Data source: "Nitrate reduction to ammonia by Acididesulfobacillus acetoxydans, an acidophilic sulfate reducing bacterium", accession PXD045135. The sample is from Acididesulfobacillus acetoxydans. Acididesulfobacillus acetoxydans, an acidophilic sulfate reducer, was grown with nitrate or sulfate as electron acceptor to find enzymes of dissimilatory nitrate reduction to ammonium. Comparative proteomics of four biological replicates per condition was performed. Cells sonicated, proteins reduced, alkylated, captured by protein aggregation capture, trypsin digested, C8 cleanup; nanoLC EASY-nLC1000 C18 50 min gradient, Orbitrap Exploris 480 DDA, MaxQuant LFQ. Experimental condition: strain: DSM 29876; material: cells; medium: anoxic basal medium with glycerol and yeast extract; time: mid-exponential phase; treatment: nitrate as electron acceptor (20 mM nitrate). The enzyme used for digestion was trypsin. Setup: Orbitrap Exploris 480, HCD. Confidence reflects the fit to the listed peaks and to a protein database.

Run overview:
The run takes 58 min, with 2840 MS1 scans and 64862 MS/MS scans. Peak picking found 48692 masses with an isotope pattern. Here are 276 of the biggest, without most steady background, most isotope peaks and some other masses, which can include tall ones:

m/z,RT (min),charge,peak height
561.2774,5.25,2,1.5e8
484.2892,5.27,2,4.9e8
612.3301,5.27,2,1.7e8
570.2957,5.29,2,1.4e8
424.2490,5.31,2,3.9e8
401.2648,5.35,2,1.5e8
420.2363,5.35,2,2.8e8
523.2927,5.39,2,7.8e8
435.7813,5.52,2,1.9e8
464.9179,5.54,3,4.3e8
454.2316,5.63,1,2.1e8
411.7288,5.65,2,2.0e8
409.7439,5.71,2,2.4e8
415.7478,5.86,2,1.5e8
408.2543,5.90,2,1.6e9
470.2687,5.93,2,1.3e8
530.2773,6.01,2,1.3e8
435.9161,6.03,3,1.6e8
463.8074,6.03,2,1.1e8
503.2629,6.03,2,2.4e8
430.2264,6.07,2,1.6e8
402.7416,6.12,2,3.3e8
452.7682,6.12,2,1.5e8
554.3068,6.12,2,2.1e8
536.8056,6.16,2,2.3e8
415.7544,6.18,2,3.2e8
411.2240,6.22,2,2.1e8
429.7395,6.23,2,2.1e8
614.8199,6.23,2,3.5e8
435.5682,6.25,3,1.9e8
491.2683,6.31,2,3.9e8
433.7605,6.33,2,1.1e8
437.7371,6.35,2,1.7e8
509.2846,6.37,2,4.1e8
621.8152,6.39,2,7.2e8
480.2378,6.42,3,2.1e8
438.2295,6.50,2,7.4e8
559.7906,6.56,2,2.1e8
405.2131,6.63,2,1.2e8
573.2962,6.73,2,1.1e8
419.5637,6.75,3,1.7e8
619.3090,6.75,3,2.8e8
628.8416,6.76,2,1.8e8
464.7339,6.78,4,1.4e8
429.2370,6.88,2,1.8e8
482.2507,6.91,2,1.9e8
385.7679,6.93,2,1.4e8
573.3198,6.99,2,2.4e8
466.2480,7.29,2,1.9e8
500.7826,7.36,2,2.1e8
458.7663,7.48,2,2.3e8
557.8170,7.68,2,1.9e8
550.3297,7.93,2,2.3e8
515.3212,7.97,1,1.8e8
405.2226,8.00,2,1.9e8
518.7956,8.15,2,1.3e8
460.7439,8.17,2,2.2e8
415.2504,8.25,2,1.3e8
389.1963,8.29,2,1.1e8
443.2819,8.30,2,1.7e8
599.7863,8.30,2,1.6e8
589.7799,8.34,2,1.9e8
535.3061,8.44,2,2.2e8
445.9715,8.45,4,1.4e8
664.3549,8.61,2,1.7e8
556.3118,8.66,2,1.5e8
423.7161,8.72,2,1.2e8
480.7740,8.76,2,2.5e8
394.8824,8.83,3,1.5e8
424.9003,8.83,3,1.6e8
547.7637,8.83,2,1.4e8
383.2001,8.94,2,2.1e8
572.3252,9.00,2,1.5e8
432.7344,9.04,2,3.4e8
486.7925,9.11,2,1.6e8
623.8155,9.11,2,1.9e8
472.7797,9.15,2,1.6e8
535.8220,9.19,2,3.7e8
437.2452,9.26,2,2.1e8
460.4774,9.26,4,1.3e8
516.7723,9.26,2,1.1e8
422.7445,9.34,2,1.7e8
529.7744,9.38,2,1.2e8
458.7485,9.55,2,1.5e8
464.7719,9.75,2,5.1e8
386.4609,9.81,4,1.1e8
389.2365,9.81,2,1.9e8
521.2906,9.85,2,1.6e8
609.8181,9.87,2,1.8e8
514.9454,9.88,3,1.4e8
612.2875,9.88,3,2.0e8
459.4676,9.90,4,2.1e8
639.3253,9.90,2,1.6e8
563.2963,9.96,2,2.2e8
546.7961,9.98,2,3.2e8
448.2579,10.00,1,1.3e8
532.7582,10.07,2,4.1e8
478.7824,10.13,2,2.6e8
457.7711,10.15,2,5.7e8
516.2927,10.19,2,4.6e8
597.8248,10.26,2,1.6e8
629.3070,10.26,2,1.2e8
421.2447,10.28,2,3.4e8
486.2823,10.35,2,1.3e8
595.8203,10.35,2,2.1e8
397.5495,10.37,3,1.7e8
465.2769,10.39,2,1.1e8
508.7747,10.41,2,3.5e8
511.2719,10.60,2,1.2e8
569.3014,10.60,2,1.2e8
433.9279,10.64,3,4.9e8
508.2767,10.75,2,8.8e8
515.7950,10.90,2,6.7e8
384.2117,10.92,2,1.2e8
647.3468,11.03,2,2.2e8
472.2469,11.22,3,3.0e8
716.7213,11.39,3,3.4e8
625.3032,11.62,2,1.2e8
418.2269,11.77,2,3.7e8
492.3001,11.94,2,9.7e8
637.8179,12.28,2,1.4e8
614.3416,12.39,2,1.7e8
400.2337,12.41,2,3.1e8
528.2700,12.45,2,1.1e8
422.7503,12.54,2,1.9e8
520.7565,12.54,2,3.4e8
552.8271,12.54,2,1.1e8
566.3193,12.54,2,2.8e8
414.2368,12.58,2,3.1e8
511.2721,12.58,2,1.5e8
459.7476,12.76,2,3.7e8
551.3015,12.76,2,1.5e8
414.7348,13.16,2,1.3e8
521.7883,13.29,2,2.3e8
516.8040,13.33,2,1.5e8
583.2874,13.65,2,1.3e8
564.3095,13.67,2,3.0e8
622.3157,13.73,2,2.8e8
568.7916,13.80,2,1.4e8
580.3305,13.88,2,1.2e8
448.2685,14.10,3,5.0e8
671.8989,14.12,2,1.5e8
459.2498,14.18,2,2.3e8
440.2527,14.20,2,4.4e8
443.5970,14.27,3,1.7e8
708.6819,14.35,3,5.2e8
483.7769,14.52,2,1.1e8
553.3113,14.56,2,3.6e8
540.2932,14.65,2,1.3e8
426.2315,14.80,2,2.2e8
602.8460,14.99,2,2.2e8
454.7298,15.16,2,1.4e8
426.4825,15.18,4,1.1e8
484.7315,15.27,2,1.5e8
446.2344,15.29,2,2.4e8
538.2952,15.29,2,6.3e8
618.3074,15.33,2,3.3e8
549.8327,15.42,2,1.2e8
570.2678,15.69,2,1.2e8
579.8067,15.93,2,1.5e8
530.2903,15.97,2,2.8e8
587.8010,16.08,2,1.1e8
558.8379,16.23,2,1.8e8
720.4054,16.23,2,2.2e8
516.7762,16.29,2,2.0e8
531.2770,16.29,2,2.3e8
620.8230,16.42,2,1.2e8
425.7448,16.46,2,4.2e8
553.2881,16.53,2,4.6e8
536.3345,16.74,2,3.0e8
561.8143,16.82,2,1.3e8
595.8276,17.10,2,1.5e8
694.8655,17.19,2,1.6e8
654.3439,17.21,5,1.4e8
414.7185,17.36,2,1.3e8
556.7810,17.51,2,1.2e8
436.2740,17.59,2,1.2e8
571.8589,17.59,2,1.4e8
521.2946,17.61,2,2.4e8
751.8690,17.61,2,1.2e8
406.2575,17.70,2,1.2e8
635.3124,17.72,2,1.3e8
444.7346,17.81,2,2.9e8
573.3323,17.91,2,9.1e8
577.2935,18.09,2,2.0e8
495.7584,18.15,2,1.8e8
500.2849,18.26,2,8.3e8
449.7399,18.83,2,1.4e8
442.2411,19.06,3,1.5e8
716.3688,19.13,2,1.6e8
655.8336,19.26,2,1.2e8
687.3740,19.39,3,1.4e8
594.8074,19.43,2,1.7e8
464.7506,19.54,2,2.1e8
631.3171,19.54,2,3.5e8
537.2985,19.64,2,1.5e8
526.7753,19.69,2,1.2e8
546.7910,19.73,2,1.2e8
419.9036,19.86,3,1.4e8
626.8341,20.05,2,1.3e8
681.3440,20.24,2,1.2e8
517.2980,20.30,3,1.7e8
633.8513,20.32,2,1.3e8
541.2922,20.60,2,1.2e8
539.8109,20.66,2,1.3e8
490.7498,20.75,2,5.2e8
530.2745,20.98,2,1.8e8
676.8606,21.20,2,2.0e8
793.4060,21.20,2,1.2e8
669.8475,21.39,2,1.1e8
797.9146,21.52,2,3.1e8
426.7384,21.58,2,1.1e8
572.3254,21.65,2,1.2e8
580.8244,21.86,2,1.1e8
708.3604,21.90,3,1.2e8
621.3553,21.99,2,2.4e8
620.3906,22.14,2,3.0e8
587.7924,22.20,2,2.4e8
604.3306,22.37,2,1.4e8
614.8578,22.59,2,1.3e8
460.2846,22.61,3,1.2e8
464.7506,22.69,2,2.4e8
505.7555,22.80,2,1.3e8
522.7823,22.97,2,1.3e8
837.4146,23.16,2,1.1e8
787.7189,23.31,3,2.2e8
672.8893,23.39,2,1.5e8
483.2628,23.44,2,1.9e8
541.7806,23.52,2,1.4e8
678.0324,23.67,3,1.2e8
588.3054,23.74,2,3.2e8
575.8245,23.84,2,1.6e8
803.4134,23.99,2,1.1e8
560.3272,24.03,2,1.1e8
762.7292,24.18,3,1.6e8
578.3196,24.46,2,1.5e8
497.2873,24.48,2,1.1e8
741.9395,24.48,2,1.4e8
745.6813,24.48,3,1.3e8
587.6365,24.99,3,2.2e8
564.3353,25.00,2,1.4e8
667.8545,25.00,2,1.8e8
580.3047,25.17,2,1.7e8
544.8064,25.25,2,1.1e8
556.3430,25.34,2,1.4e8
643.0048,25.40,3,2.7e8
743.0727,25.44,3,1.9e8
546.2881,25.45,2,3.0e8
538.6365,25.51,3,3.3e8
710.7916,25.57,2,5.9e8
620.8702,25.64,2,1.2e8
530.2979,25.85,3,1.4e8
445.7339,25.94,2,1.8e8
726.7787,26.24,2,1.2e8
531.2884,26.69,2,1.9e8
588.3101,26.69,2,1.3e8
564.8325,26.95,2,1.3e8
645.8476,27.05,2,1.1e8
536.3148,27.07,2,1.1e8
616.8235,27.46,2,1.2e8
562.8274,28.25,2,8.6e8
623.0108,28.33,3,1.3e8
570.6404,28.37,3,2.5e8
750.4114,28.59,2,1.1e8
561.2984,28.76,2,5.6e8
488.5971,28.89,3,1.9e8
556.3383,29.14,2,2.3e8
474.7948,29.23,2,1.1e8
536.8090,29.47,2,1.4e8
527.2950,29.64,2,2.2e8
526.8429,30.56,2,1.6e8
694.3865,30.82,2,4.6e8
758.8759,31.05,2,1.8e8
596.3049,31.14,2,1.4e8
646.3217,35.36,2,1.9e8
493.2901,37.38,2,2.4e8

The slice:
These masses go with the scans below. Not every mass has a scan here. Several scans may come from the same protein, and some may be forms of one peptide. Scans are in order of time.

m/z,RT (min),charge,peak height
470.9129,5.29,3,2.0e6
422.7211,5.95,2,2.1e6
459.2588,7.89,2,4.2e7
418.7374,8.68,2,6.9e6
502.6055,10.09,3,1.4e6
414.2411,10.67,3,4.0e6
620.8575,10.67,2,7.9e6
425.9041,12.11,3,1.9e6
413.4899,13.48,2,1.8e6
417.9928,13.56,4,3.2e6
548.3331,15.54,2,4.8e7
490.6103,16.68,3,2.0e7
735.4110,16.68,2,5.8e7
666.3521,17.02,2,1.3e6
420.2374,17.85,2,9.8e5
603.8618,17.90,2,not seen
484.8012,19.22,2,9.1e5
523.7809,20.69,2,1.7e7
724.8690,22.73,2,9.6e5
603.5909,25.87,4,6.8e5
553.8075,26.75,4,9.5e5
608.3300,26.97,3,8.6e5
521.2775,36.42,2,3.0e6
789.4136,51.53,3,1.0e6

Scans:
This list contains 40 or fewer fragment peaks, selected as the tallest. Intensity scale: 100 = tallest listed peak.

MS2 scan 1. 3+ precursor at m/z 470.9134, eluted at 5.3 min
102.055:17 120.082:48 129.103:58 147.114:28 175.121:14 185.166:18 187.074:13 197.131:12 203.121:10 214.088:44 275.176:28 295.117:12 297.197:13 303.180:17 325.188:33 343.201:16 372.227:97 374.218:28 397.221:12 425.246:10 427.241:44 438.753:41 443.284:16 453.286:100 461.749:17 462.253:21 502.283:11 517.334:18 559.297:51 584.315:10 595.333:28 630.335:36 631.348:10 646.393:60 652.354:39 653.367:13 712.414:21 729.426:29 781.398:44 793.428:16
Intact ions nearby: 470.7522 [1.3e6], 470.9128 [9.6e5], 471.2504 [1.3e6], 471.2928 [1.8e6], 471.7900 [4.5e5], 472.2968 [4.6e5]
Top hit: RAQAPAGEAGQAAGR (confident, 99%)
Explained peaks: 102.06: imm E, 175.12: y1, 303.18: y3, 374.22: y4, 427.24: b4, 502.28: y5, 559.30: y6, 595.33: b6, 630.34: y7, 652.35: b7, 781.40: b8

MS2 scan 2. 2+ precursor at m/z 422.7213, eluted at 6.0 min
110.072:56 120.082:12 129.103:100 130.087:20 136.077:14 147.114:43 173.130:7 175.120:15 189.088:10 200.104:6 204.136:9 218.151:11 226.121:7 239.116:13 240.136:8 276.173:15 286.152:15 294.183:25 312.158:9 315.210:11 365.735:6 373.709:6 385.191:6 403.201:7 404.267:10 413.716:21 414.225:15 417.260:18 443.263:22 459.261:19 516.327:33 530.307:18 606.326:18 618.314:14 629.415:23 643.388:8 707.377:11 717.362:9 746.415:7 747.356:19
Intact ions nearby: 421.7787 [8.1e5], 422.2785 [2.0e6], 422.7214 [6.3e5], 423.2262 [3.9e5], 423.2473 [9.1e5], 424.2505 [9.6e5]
Top hit: HTFPSAGK (confident, 99%)
Explained peaks: 110.07: imm H, 120.08: imm F, 129.10: y1-18, 130.09: y1-17, 147.11: y1, 204.14: y2, 239.12: b2, 312.16: b6-18(2+), 403.20: int(FPSA), 413.72: prec-18(2+), 459.26: y5, 606.33: y6, 707.38: y7

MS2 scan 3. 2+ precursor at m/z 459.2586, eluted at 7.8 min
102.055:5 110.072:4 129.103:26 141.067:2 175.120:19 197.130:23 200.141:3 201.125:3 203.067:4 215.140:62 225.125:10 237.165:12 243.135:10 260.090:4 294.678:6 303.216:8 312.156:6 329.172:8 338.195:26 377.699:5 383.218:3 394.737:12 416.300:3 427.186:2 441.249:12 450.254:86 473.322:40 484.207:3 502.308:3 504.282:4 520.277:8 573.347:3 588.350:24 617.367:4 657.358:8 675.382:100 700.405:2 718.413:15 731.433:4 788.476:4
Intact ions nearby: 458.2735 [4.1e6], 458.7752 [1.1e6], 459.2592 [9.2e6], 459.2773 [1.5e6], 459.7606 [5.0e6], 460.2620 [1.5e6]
Top hit: ELSDGLKR (confident, 99%)
Explained peaks: 102.06: a1, 175.12: y1, 201.13: int(LS), 203.07: int(SD), 215.14: a2, 225.13: b2-18, 237.17: y4(2+), 243.14: b2, 260.09: int(SDG), 294.68: y5(2+), 303.22: y2, 312.16: b3-18, 338.20: y6(2+), 394.74: y7(2+), 416.30: y3, 427.19: b4-18, 450.25: prec-18(2+), 473.32: y4, 484.21: b5-18, 588.35: y5, 675.38: y6

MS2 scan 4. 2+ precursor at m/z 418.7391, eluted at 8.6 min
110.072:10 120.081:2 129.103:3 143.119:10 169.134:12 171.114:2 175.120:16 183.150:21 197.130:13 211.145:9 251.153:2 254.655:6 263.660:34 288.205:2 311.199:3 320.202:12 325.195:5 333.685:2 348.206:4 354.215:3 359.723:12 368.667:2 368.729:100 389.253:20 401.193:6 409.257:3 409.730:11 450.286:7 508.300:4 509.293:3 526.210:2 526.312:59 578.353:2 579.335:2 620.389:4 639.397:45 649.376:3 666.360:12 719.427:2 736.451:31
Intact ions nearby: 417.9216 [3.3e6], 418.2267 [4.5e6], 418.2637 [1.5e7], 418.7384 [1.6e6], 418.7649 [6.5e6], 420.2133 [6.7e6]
Top hit: ESGLFRK (fairly confident, 90%)
Explained peaks: 120.08: imm F, 129.10: y1-18, 354.22: y6(2+), 409.73: prec-18(2+), 450.29: y3, 620.39: y5
Further peaks fit a co-eluting peptide: VPLHTLR [z=2] - 175.12: y1, 197.13: b2, 288.21: y2, 389.25: y3, 526.31: y4, 639.40: y5, 736.45: y6

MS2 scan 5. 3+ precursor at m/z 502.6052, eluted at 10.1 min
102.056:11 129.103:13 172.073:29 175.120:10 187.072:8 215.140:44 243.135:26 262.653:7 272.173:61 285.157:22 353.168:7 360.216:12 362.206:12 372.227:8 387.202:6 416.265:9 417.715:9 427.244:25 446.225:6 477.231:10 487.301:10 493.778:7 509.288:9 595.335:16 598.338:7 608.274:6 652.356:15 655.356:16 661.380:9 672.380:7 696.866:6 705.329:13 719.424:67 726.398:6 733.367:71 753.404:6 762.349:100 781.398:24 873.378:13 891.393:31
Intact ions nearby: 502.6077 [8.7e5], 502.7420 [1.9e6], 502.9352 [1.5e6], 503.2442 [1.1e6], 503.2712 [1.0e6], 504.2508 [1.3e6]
Relative to scan 1, this peptide measures about 95.08 Da heavier. Recurring here: scan 1's b4, b6 and b7.
Top hit: RAQAPAGE(-18.01)AGQAAGRI (leaning, 65%)
Explained peaks: 262.65: b5(2+), 416.27: y4, 417.72: b9(2+), 427.24: b4, 446.23: b10(2+), 487.30: y5, 595.34: b6, 598.34: y6-17, 652.36: b7, 655.36: y7-17, 672.38: y7, 726.40: y8-17, 753.40: prec(2+)

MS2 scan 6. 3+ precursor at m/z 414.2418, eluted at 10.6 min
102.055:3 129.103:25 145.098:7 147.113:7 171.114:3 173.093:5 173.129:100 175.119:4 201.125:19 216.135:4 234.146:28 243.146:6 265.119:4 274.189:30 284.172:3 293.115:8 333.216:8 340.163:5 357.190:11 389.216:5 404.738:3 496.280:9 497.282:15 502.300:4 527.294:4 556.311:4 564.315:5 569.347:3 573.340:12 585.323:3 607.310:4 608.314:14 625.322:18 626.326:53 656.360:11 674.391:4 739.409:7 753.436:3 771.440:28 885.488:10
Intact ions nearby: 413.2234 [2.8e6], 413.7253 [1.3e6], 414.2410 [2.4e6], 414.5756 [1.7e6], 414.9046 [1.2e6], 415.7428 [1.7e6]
Top hit: IGGKNPTAIDVR (confident, 99%)
Explained peaks: 171.11: b2, 175.12: y1, 243.15: int(GGK), 274.19: y2, 357.19: int(GGKN), 389.22: y3, 502.30: y4, 527.29: y10-17(2+), 556.31: y5-17, 564.32: y11(2+), 573.34: y5, 674.39: y6, 739.41: b8, 753.44: y7-18, 771.44: y7, 885.49: y8

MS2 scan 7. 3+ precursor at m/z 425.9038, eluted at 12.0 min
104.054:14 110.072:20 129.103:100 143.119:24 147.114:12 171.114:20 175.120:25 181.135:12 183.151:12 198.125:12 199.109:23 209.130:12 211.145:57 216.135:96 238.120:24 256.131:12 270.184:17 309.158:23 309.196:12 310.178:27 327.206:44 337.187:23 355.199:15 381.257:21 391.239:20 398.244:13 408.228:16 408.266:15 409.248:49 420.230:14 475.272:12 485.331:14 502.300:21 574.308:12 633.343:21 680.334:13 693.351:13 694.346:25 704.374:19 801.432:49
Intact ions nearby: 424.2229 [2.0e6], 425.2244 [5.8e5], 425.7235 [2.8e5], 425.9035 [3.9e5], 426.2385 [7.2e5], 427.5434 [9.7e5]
Top hit: KMSKPAMDVLR (confident, 98%)
Explained peaks: 104.05: imm M, 175.12: y1, 420.23: prec-17(3+), 475.27: b4, 502.30: y4, 574.31: y10(2+), 633.34: y5, 704.37: y6, 801.43: y7

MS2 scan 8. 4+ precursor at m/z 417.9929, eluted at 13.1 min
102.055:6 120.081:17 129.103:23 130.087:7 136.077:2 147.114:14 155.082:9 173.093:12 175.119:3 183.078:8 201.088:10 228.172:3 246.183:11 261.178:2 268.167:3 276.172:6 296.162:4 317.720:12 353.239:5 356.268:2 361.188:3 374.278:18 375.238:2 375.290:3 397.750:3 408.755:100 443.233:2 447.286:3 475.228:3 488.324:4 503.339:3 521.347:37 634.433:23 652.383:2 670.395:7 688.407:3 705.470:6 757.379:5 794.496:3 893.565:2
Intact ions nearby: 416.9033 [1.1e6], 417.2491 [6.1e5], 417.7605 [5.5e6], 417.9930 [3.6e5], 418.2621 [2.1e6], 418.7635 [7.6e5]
Top hit: AKERPLVVLTSNGER (fairly confident, 90%)
Explained peaks: 102.06: imm E, 175.12: y1, 361.19: y3, 397.75: b7(2+), 447.29: b8(2+), 475.23: y4, 794.50: b7, 893.57: b8

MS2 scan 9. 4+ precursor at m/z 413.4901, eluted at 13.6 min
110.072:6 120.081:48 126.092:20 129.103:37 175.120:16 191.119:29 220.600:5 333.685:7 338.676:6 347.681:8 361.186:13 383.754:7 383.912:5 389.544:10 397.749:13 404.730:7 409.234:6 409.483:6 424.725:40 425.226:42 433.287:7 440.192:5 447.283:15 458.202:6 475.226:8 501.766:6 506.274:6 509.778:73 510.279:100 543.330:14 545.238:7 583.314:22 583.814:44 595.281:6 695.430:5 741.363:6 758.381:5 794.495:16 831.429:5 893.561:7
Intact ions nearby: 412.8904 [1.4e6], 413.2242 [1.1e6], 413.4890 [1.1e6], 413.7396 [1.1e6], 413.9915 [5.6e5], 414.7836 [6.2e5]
Top hit: AKERPLVVLT(-18.01)SNGER (doubtful, 35%); else AKERPLVVLTS(-18.01)NGER (doubtful, 5%)
The doubt is over which residue is modified.
Explained peaks under the best match: 175.12: y1, 361.19: y3, 397.75: b7(2+), 409.23: prec-17(4+), 409.48: prec-17(4+) 13C, 447.28: b8(2+), 458.20: y4-17, 475.23: y4, 545.24: y5-17, 695.43: b6, 741.36: y7-17, 758.38: y7, 794.50: b7, 893.56: b8

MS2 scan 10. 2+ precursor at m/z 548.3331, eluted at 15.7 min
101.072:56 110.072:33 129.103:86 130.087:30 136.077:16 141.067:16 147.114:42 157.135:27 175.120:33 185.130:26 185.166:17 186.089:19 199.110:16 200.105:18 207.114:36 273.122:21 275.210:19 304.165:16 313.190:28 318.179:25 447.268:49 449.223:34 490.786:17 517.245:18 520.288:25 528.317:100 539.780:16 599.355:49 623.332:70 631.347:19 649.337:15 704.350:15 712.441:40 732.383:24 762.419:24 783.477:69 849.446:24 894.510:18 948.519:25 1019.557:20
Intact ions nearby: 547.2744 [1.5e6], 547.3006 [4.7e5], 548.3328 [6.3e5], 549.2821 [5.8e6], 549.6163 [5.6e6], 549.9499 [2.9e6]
Top hit: LAQALAPIGNK (confident, 99%)
Explained peaks: 101.07: imm Q, 129.10: y1-18, 130.09: y1-17, 147.11: y1, 157.14: a2, 185.13: b2, 313.19: b3, 318.18: y3, 528.32: y5, 599.36: y6, 712.44: y7, 783.48: y8, 894.51: y9-17
Further peaks fit a co-eluting peptide: ANSQPEASVLQMDKK [z=3] - 186.09: b2, 273.12: b3, 275.21: y2, 649.34: y5, 762.42: y6, 948.52: y8, 1019.56: y9

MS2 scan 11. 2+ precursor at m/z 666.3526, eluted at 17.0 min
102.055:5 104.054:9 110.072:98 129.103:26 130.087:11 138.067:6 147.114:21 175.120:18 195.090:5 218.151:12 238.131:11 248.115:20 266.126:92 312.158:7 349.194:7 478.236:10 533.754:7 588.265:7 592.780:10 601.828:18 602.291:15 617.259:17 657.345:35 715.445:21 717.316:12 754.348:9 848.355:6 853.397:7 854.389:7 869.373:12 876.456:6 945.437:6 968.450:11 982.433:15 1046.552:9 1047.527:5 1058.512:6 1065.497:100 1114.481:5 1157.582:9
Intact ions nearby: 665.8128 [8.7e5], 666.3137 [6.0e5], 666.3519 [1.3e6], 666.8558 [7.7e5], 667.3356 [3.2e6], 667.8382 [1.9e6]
Top hit: ERSEDISQLVR (confident, 99%)
Explained peaks: 102.06: a1, 175.12: y1, 601.83: y10(2+), 617.26: b5, 657.35: prec-18(2+), 715.45: y6, 945.44: b8, 1046.55: y9, 1058.51: b9, 1157.58: b10

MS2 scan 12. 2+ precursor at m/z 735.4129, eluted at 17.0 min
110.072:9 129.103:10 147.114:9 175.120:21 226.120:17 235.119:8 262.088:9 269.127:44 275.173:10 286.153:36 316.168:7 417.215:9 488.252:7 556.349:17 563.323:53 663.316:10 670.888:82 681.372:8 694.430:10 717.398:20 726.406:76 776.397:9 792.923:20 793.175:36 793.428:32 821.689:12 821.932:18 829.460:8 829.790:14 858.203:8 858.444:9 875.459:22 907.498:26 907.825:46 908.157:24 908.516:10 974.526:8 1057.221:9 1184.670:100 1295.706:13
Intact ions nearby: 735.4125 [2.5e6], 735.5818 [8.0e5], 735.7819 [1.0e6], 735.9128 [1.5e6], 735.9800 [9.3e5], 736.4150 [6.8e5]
Top hit: ERPLVVLTSNGER (confident, 99%)
Explained peaks: 175.12: y1, 269.13: b2-17, 286.15: b2, 663.32: y6, 670.89: y12(2+), 694.43: b6, 726.41: prec-18(2+), 776.40: y7, 858.44: y8-17, 875.46: y8, 974.53: y9, 1184.67: y11, 1295.71: b12

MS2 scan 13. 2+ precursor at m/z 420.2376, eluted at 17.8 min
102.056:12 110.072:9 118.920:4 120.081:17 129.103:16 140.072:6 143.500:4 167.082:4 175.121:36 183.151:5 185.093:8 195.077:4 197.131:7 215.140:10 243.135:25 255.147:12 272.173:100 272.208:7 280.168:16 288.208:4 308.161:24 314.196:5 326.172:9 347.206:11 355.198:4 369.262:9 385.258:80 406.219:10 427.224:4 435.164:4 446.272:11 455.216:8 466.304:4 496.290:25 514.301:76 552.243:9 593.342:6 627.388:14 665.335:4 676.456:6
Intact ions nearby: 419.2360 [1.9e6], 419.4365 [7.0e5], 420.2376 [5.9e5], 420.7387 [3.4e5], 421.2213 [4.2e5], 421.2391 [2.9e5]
Top hit: VPELPER (tentative, 50%)
Explained peaks: 102.06: imm E, 175.12: y1, 197.13: b2, 308.16: b3-18, 326.17: b3, 496.29: y4-18, 514.30: y4

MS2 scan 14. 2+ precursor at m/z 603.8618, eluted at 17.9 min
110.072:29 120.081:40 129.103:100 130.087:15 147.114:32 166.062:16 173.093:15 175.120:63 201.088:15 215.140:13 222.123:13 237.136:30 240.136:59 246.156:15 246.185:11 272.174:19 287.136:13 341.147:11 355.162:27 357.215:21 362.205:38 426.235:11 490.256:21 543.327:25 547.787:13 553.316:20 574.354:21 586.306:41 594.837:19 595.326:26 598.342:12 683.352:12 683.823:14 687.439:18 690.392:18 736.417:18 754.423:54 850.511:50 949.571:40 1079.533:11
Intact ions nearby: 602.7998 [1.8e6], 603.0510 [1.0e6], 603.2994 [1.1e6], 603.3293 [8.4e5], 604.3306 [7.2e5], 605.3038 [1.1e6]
Top hit: EKVYITNIVK (confident, 99%)
Explained peaks: 129.10: y1-18, 130.09: y1-17, 147.11: y1, 240.14: b2-18, 246.19: y2, 357.22: b3, 574.35: y5, 687.44: y6, 850.51: y7, 949.57: y8

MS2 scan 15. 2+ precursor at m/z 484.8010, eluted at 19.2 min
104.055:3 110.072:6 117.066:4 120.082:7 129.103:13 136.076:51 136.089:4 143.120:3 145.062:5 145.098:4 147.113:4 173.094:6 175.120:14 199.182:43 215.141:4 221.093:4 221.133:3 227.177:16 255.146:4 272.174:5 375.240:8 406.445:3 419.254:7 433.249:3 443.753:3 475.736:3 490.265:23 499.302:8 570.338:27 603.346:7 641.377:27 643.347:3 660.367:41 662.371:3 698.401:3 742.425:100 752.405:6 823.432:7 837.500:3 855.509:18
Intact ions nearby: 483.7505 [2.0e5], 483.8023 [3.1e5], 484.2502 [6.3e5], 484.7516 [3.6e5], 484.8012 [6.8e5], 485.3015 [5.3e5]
Top hit: ILTAANLPR (confident, 99%)
Explained peaks: 145.10: int(TA-28), 173.09: int(TA), 175.12: y1, 199.18: a2, 215.14: int(LT), 227.18: b2, 255.15: y2-17, 272.17: y2, 419.25: y8-18(2+), 499.30: y4, 570.34: y5, 641.38: y6, 742.43: y7, 837.50: y8-18, 855.51: y8
Further peaks fit a co-eluting peptide: GSYGIDISR [z=2] - 145.06: b2, 375.24: y3, 490.27: y4, 603.35: y5, 660.37: y6, 823.43: y7

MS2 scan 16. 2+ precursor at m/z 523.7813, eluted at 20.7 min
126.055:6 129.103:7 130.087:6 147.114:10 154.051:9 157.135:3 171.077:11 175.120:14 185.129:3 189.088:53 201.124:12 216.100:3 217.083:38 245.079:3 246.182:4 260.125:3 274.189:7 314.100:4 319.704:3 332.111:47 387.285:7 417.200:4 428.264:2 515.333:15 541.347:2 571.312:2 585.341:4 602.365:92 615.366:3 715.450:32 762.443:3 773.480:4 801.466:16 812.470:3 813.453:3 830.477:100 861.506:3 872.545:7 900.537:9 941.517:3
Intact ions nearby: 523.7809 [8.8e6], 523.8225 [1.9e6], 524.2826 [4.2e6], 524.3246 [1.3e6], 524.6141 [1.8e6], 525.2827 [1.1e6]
Compared with scan 11, this peptide measures about 285.14 Da lighter. Shared peaks include that scan's y1 and y6. Shifted by that mass: scan 11's b5 to 332.11 (b3 here).
Top hit: SEDISQLVR (confident, 99%)
Explained peaks: 175.12: y1, 189.09: a2, 201.12: int(IS), 216.10: int(SQ), 217.08: b2, 245.08: int(ED), 274.19: y2, 314.10: b3-18, 332.11: b3, 515.33: y4, 585.34: y5-17, 602.37: y5, 715.45: y6, 812.47: y7-18, 813.45: y7-17, 830.48: y7, 941.52: y8-18
Further peaks fit a co-eluting peptide: GTLRLPYVK [z=2] - 147.11: y1, 246.18: y2, 428.26: b4, 541.35: b5, 801.47: b7, 900.54: b8

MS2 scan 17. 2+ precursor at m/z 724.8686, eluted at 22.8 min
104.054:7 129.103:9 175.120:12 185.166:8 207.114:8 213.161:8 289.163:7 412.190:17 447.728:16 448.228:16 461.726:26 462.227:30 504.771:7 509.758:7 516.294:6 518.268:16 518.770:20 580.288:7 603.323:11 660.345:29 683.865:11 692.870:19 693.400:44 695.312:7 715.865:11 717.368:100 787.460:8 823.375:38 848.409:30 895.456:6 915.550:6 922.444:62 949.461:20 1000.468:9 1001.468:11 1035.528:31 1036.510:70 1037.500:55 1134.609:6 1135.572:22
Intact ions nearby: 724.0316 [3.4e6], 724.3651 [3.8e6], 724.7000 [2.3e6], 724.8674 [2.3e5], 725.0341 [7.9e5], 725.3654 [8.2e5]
Top hit: EM(+15.99)GAEKLLWEAR (fairly confident, 90%)
Explained peaks: 104.05: imm M, 175.12: y1, 660.35: y11(2+), 715.87: prec-18(2+), 787.46: y6, 915.55: y7
Further peaks fit a co-eluting peptide: TGAGHGVDQVLVSTMGGSQVNR [z=3] - 289.16: y2, 603.32: y5, 695.31: b8, 717.37: y7, 823.38: b9, 848.41: y8, 922.44: b10, 1035.53: b11

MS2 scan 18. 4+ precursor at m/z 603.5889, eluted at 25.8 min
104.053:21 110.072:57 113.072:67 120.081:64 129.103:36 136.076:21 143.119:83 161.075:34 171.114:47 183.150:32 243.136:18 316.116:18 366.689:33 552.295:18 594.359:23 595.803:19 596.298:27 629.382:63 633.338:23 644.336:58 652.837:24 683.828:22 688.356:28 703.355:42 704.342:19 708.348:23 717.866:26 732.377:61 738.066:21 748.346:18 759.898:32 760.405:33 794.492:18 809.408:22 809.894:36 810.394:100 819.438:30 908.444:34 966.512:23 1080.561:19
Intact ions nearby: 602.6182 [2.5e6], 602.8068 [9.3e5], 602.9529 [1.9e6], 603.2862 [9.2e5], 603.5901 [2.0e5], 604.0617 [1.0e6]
Top hit: AKERPLVVLTSNGERELSDGLK (fairly confident, 90%)
Explained peaks: 129.10: y1-18, 552.30: y10(2+), 652.84: y12(2+), 703.36: y13(2+), 738.07: y20(3+), 759.90: y14(2+), 760.41: y14(2+) 13C, 794.49: b7
Further peaks fit a co-eluting peptide: AVEEGLENFSVYSVHK [z=3] - 171.11: b2, 633.34: y5, 819.44: y7, 966.51: y8, 1080.56: y9

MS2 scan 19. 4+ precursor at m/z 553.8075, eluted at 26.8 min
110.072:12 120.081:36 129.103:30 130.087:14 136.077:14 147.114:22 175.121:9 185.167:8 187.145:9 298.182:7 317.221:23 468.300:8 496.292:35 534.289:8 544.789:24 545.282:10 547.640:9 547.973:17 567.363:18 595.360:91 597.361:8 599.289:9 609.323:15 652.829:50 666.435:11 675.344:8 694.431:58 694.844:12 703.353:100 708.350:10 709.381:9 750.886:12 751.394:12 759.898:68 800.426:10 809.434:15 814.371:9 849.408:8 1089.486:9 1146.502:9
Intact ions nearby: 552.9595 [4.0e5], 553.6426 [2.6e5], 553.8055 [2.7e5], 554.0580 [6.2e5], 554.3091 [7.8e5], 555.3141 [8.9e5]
Relative to scan 18, the neutral mass is about 199.13 Da lighter. Shared peaks include that scan's y12(2+), y13(2+) and y14(2+). Shifted by that mass: scan 18's b7 to 595.36 (b5 here).
Top hit: ERPLVVLTSNGERELSDGLK (fairly confident, 90%)
Explained peaks: 129.10: y1-18, 130.09: y1-17, 147.11: y1, 298.18: b5(2+), 317.22: y3, 468.30: a4, 496.29: b4, 567.36: a5, 595.36: b5, 652.83: y12(2+), 666.44: a6, 694.43: b6, 694.84: y13-17(2+), 703.35: y13(2+), 750.89: y14-18(2+), 751.39: y14-18(2+) 13C, 759.90: y14(2+), 800.43: y15-18(2+), 809.43: y15(2+)

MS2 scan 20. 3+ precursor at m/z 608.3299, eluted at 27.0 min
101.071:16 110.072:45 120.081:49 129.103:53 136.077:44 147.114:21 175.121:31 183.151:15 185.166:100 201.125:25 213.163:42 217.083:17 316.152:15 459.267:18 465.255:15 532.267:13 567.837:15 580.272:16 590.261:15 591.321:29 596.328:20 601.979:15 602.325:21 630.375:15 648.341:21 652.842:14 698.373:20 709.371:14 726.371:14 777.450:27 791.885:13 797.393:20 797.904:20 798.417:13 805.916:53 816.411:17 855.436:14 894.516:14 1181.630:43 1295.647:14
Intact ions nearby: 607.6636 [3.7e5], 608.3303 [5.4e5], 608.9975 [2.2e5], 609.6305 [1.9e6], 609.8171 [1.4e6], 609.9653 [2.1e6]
Top hit: IVTDVNPTSKFMETLK (fairly confident, 90%)
Explained peaks: 120.08: imm F, 129.10: y1-18, 147.11: y1, 185.17: a2, 201.13: int(VT), 213.16: b2, 217.08: int(TD), 316.15: int(VTD), 591.32: y10(2+), 602.33: prec-18(3+), 648.34: y11(2+), 797.39: y14-17(2+), 805.92: y14(2+), 1181.63: y10

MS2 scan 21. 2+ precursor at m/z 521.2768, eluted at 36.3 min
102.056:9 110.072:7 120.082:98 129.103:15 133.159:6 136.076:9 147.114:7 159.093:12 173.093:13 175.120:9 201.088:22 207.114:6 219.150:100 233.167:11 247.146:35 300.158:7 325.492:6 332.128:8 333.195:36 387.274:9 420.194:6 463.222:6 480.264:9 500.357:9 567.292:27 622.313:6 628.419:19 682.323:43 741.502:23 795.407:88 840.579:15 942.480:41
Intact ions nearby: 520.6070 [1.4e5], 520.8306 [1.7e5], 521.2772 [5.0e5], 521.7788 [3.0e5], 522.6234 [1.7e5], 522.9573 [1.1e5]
Top hit: VFLDSFWK (confident, 99%)
Explained peaks: 120.08: imm F, 129.10: y1-18, 147.11: y1, 159.09: imm W, 219.15: a2, 247.15: b2, 333.20: y2, 463.22: int(FLDS), 480.26: y3, 567.29: y4, 682.32: y5, 795.41: y6, 942.48: y7
Further peaks fit a co-eluting peptide: AEVLQILVR [z=2] - 175.12: y1, 201.09: b2, 300.16: b3, 387.27: y3, 500.36: y4, 628.42: y5, 741.50: y6

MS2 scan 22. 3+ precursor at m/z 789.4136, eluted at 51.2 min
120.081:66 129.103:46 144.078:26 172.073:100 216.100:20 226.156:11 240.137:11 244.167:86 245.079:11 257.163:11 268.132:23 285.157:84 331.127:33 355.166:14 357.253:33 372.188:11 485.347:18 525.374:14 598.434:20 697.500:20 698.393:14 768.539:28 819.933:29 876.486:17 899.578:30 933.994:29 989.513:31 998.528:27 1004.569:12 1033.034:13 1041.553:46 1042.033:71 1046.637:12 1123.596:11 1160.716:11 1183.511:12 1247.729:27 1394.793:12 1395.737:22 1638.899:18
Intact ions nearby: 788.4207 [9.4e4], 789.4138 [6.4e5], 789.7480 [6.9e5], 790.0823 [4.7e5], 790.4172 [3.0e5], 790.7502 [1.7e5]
Top hit: NGLSQDIDEFSNFMAVLKLPK (confident, 99%)
Explained peaks: 120.08: imm F, 129.10: y1-18, 144.08: a2, 172.07: b2, 216.10: int(SQ), 226.16: y2-18, 244.17: y2, 245.08: int(DE), 257.16: a3, 268.13: b3-17, 285.16: b3, 331.13: int(SQD), 355.17: b4-17, 357.25: y3, 372.19: b4, 485.35: y4, 598.43: y5, 697.50: y6, 768.54: y7, 819.93: y14(2+), 876.49: y15(2+), 899.58: y8, 933.99: y16(2+), 989.51: y17-17(2+), 1033.03: y18-17(2+), 1046.64: y9, 1247.73: y11, 1394.79: y12

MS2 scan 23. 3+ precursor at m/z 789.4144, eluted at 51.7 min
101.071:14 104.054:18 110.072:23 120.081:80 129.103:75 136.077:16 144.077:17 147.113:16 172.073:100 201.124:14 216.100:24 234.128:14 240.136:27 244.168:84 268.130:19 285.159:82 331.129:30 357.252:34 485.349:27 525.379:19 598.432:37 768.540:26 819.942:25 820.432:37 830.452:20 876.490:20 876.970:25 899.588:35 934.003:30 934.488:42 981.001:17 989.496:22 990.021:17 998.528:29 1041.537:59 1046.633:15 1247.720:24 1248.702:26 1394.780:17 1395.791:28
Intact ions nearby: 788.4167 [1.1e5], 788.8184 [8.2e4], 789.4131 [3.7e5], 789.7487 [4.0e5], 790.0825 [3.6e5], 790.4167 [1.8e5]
Same precursor as scan 22. Recurring here: scan 22's y7, y8, y9, y11, y12, y14(2+), y15(2+) and y16(2+).
Top hit: NGLSQDIDEFSNFMAVLKLPK (confident, 99%)
Explained peaks: 101.07: imm Q, 104.05: imm M, 120.08: imm F, 129.10: y1-18, 144.08: a2, 147.11: y1, 172.07: b2, 201.12: int(LS), 216.10: int(SQ), 244.17: y2, 268.13: b3-17, 285.16: b3, 331.13: int(SQD), 357.25: y3, 485.35: y4, 598.43: y5, 768.54: y7, 819.94: y14(2+), 876.49: y15(2+), 899.59: y8, 934.00: y16(2+), 989.50: y17-17(2+), 1041.54: y18(2+), 1046.63: y9, 1247.72: y11, 1394.78: y12, 1395.79: y12 13C

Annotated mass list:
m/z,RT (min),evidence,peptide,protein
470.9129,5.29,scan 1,RAQAPAGEAGQAAGR,ATPase associated with various cellular activities AAA 5 (A0A8S0X701)
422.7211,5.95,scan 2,HTFPSAGK,RNA polymerase sigma factor 54 interaction domain protein (A0A8S0X6T4)
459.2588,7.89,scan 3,ELSDGLKR,ATPase associated with various cellular activities AAA 5 (A0A8S0X701)
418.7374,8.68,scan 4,ESGLFRK,RNA polymerase sigma factor 54 interaction domain protein (A0A8S0X6T4)
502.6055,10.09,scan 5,RAQAPAGE(-18.01)AGQAAGRI (uncertain),"ATPase associated with various cellular activities AAA 5 (A0A8S0X701), if the peptide is right"
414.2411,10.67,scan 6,IGGKNPTAIDVR,RNA polymerase sigma factor 54 interaction domain protein (A0A8S0X6T4)
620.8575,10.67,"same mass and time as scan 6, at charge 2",IGGKNPTAIDVR,RNA polymerase sigma factor 54 interaction domain protein (A0A8S0X6T4)
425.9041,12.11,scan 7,KMSKPAMDVLR,RNA polymerase sigma factor 54 interaction domain protein (A0A8S0X6T4)
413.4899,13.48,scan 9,AKERPLVVLT(-18.01)SNGER (only a guess),"ATPase associated with various cellular activities AAA 5 (A0A8S0X701), if the peptide is right"
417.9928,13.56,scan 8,AKERPLVVLTSNGER,ATPase associated with various cellular activities AAA 5 (A0A8S0X701)
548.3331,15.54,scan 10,LAQALAPIGNK,Formiminotransferase-cyclodeaminase protein (A0A8S0WZR2)
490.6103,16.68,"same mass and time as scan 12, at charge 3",ERPLVVLTSNGER,ATPase associated with various cellular activities AAA 5 (A0A8S0X701)
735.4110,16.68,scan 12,ERPLVVLTSNGER,ATPase associated with various cellular activities AAA 5 (A0A8S0X701)
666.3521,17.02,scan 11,ERSEDISQLVR,RNA polymerase sigma factor 54 interaction domain protein (A0A8S0X6T4)
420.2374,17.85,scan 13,VPELPER (only a guess),"ATPase associated with various cellular activities AAA 5 (A0A8S0X701), if the peptide is right"
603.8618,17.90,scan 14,EKVYITNIVK,Type-4 uracil-DNA glycosylase (A0A8S0WH84)
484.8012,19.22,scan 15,ILTAANLPR,Type-4 uracil-DNA glycosylase (A0A8S0WH84)
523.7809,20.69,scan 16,SEDISQLVR,RNA polymerase sigma factor 54 interaction domain protein (A0A8S0X6T4)
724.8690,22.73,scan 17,EM(+15.99)GAEKLLWEAR,ATPase associated with various cellular activities AAA 5 (A0A8S0X701)
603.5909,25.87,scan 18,AKERPLVVLTSNGERELSDGLK,ATPase associated with various cellular activities AAA 5 (A0A8S0X701)
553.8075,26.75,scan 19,ERPLVVLTSNGERELSDGLK,ATPase associated with various cellular activities AAA 5 (A0A8S0X701)
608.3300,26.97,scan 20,IVTDVNPTSKFMETLK,RNA polymerase sigma factor 54 interaction domain protein (A0A8S0X6T4)
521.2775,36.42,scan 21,VFLDSFWK,RNA polymerase sigma factor 54 interaction domain protein (A0A8S0X6T4)
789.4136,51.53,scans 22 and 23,NGLSQDIDEFSNFMAVLKLPK,Formiminotransferase-cyclodeaminase protein (A0A8S0WZR2)

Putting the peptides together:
- Scans 1, 3, 8, 12, 17, 18 and 19: 7 peptides of ATPase associated with various cellular activities AAA 5 (DEACI_0222, A0A8S0X701). These scans cover residues 159-181, 277-288 and 300-314 of its 315 residues. Scans 5, 9 and 13 may belong here too.
- Scans 2, 4, 6, 7, 11, 16, 20 and 21: 8 peptides of RNA polymerase sigma factor 54 interaction domain protein (DEACI_0791, A0A8S0X6T4). These scans cover residues 56-71, 81-88, 278-289 and 327-362 of its 461 residues.
- Scans 10, 22 and 23: 2 peptides of Formiminotransferase-cyclodeaminase protein (DEACI_2511, A0A8S0WZR2). These scans cover residues 78-98 and 135-145 of its 211 residues.
- Scans 14 and 15: 2 peptides of Type-4 uracil-DNA glycosylase (DEACI_0387, A0A8S0WH84). These scans cover residues 77-95 of its 201 residues.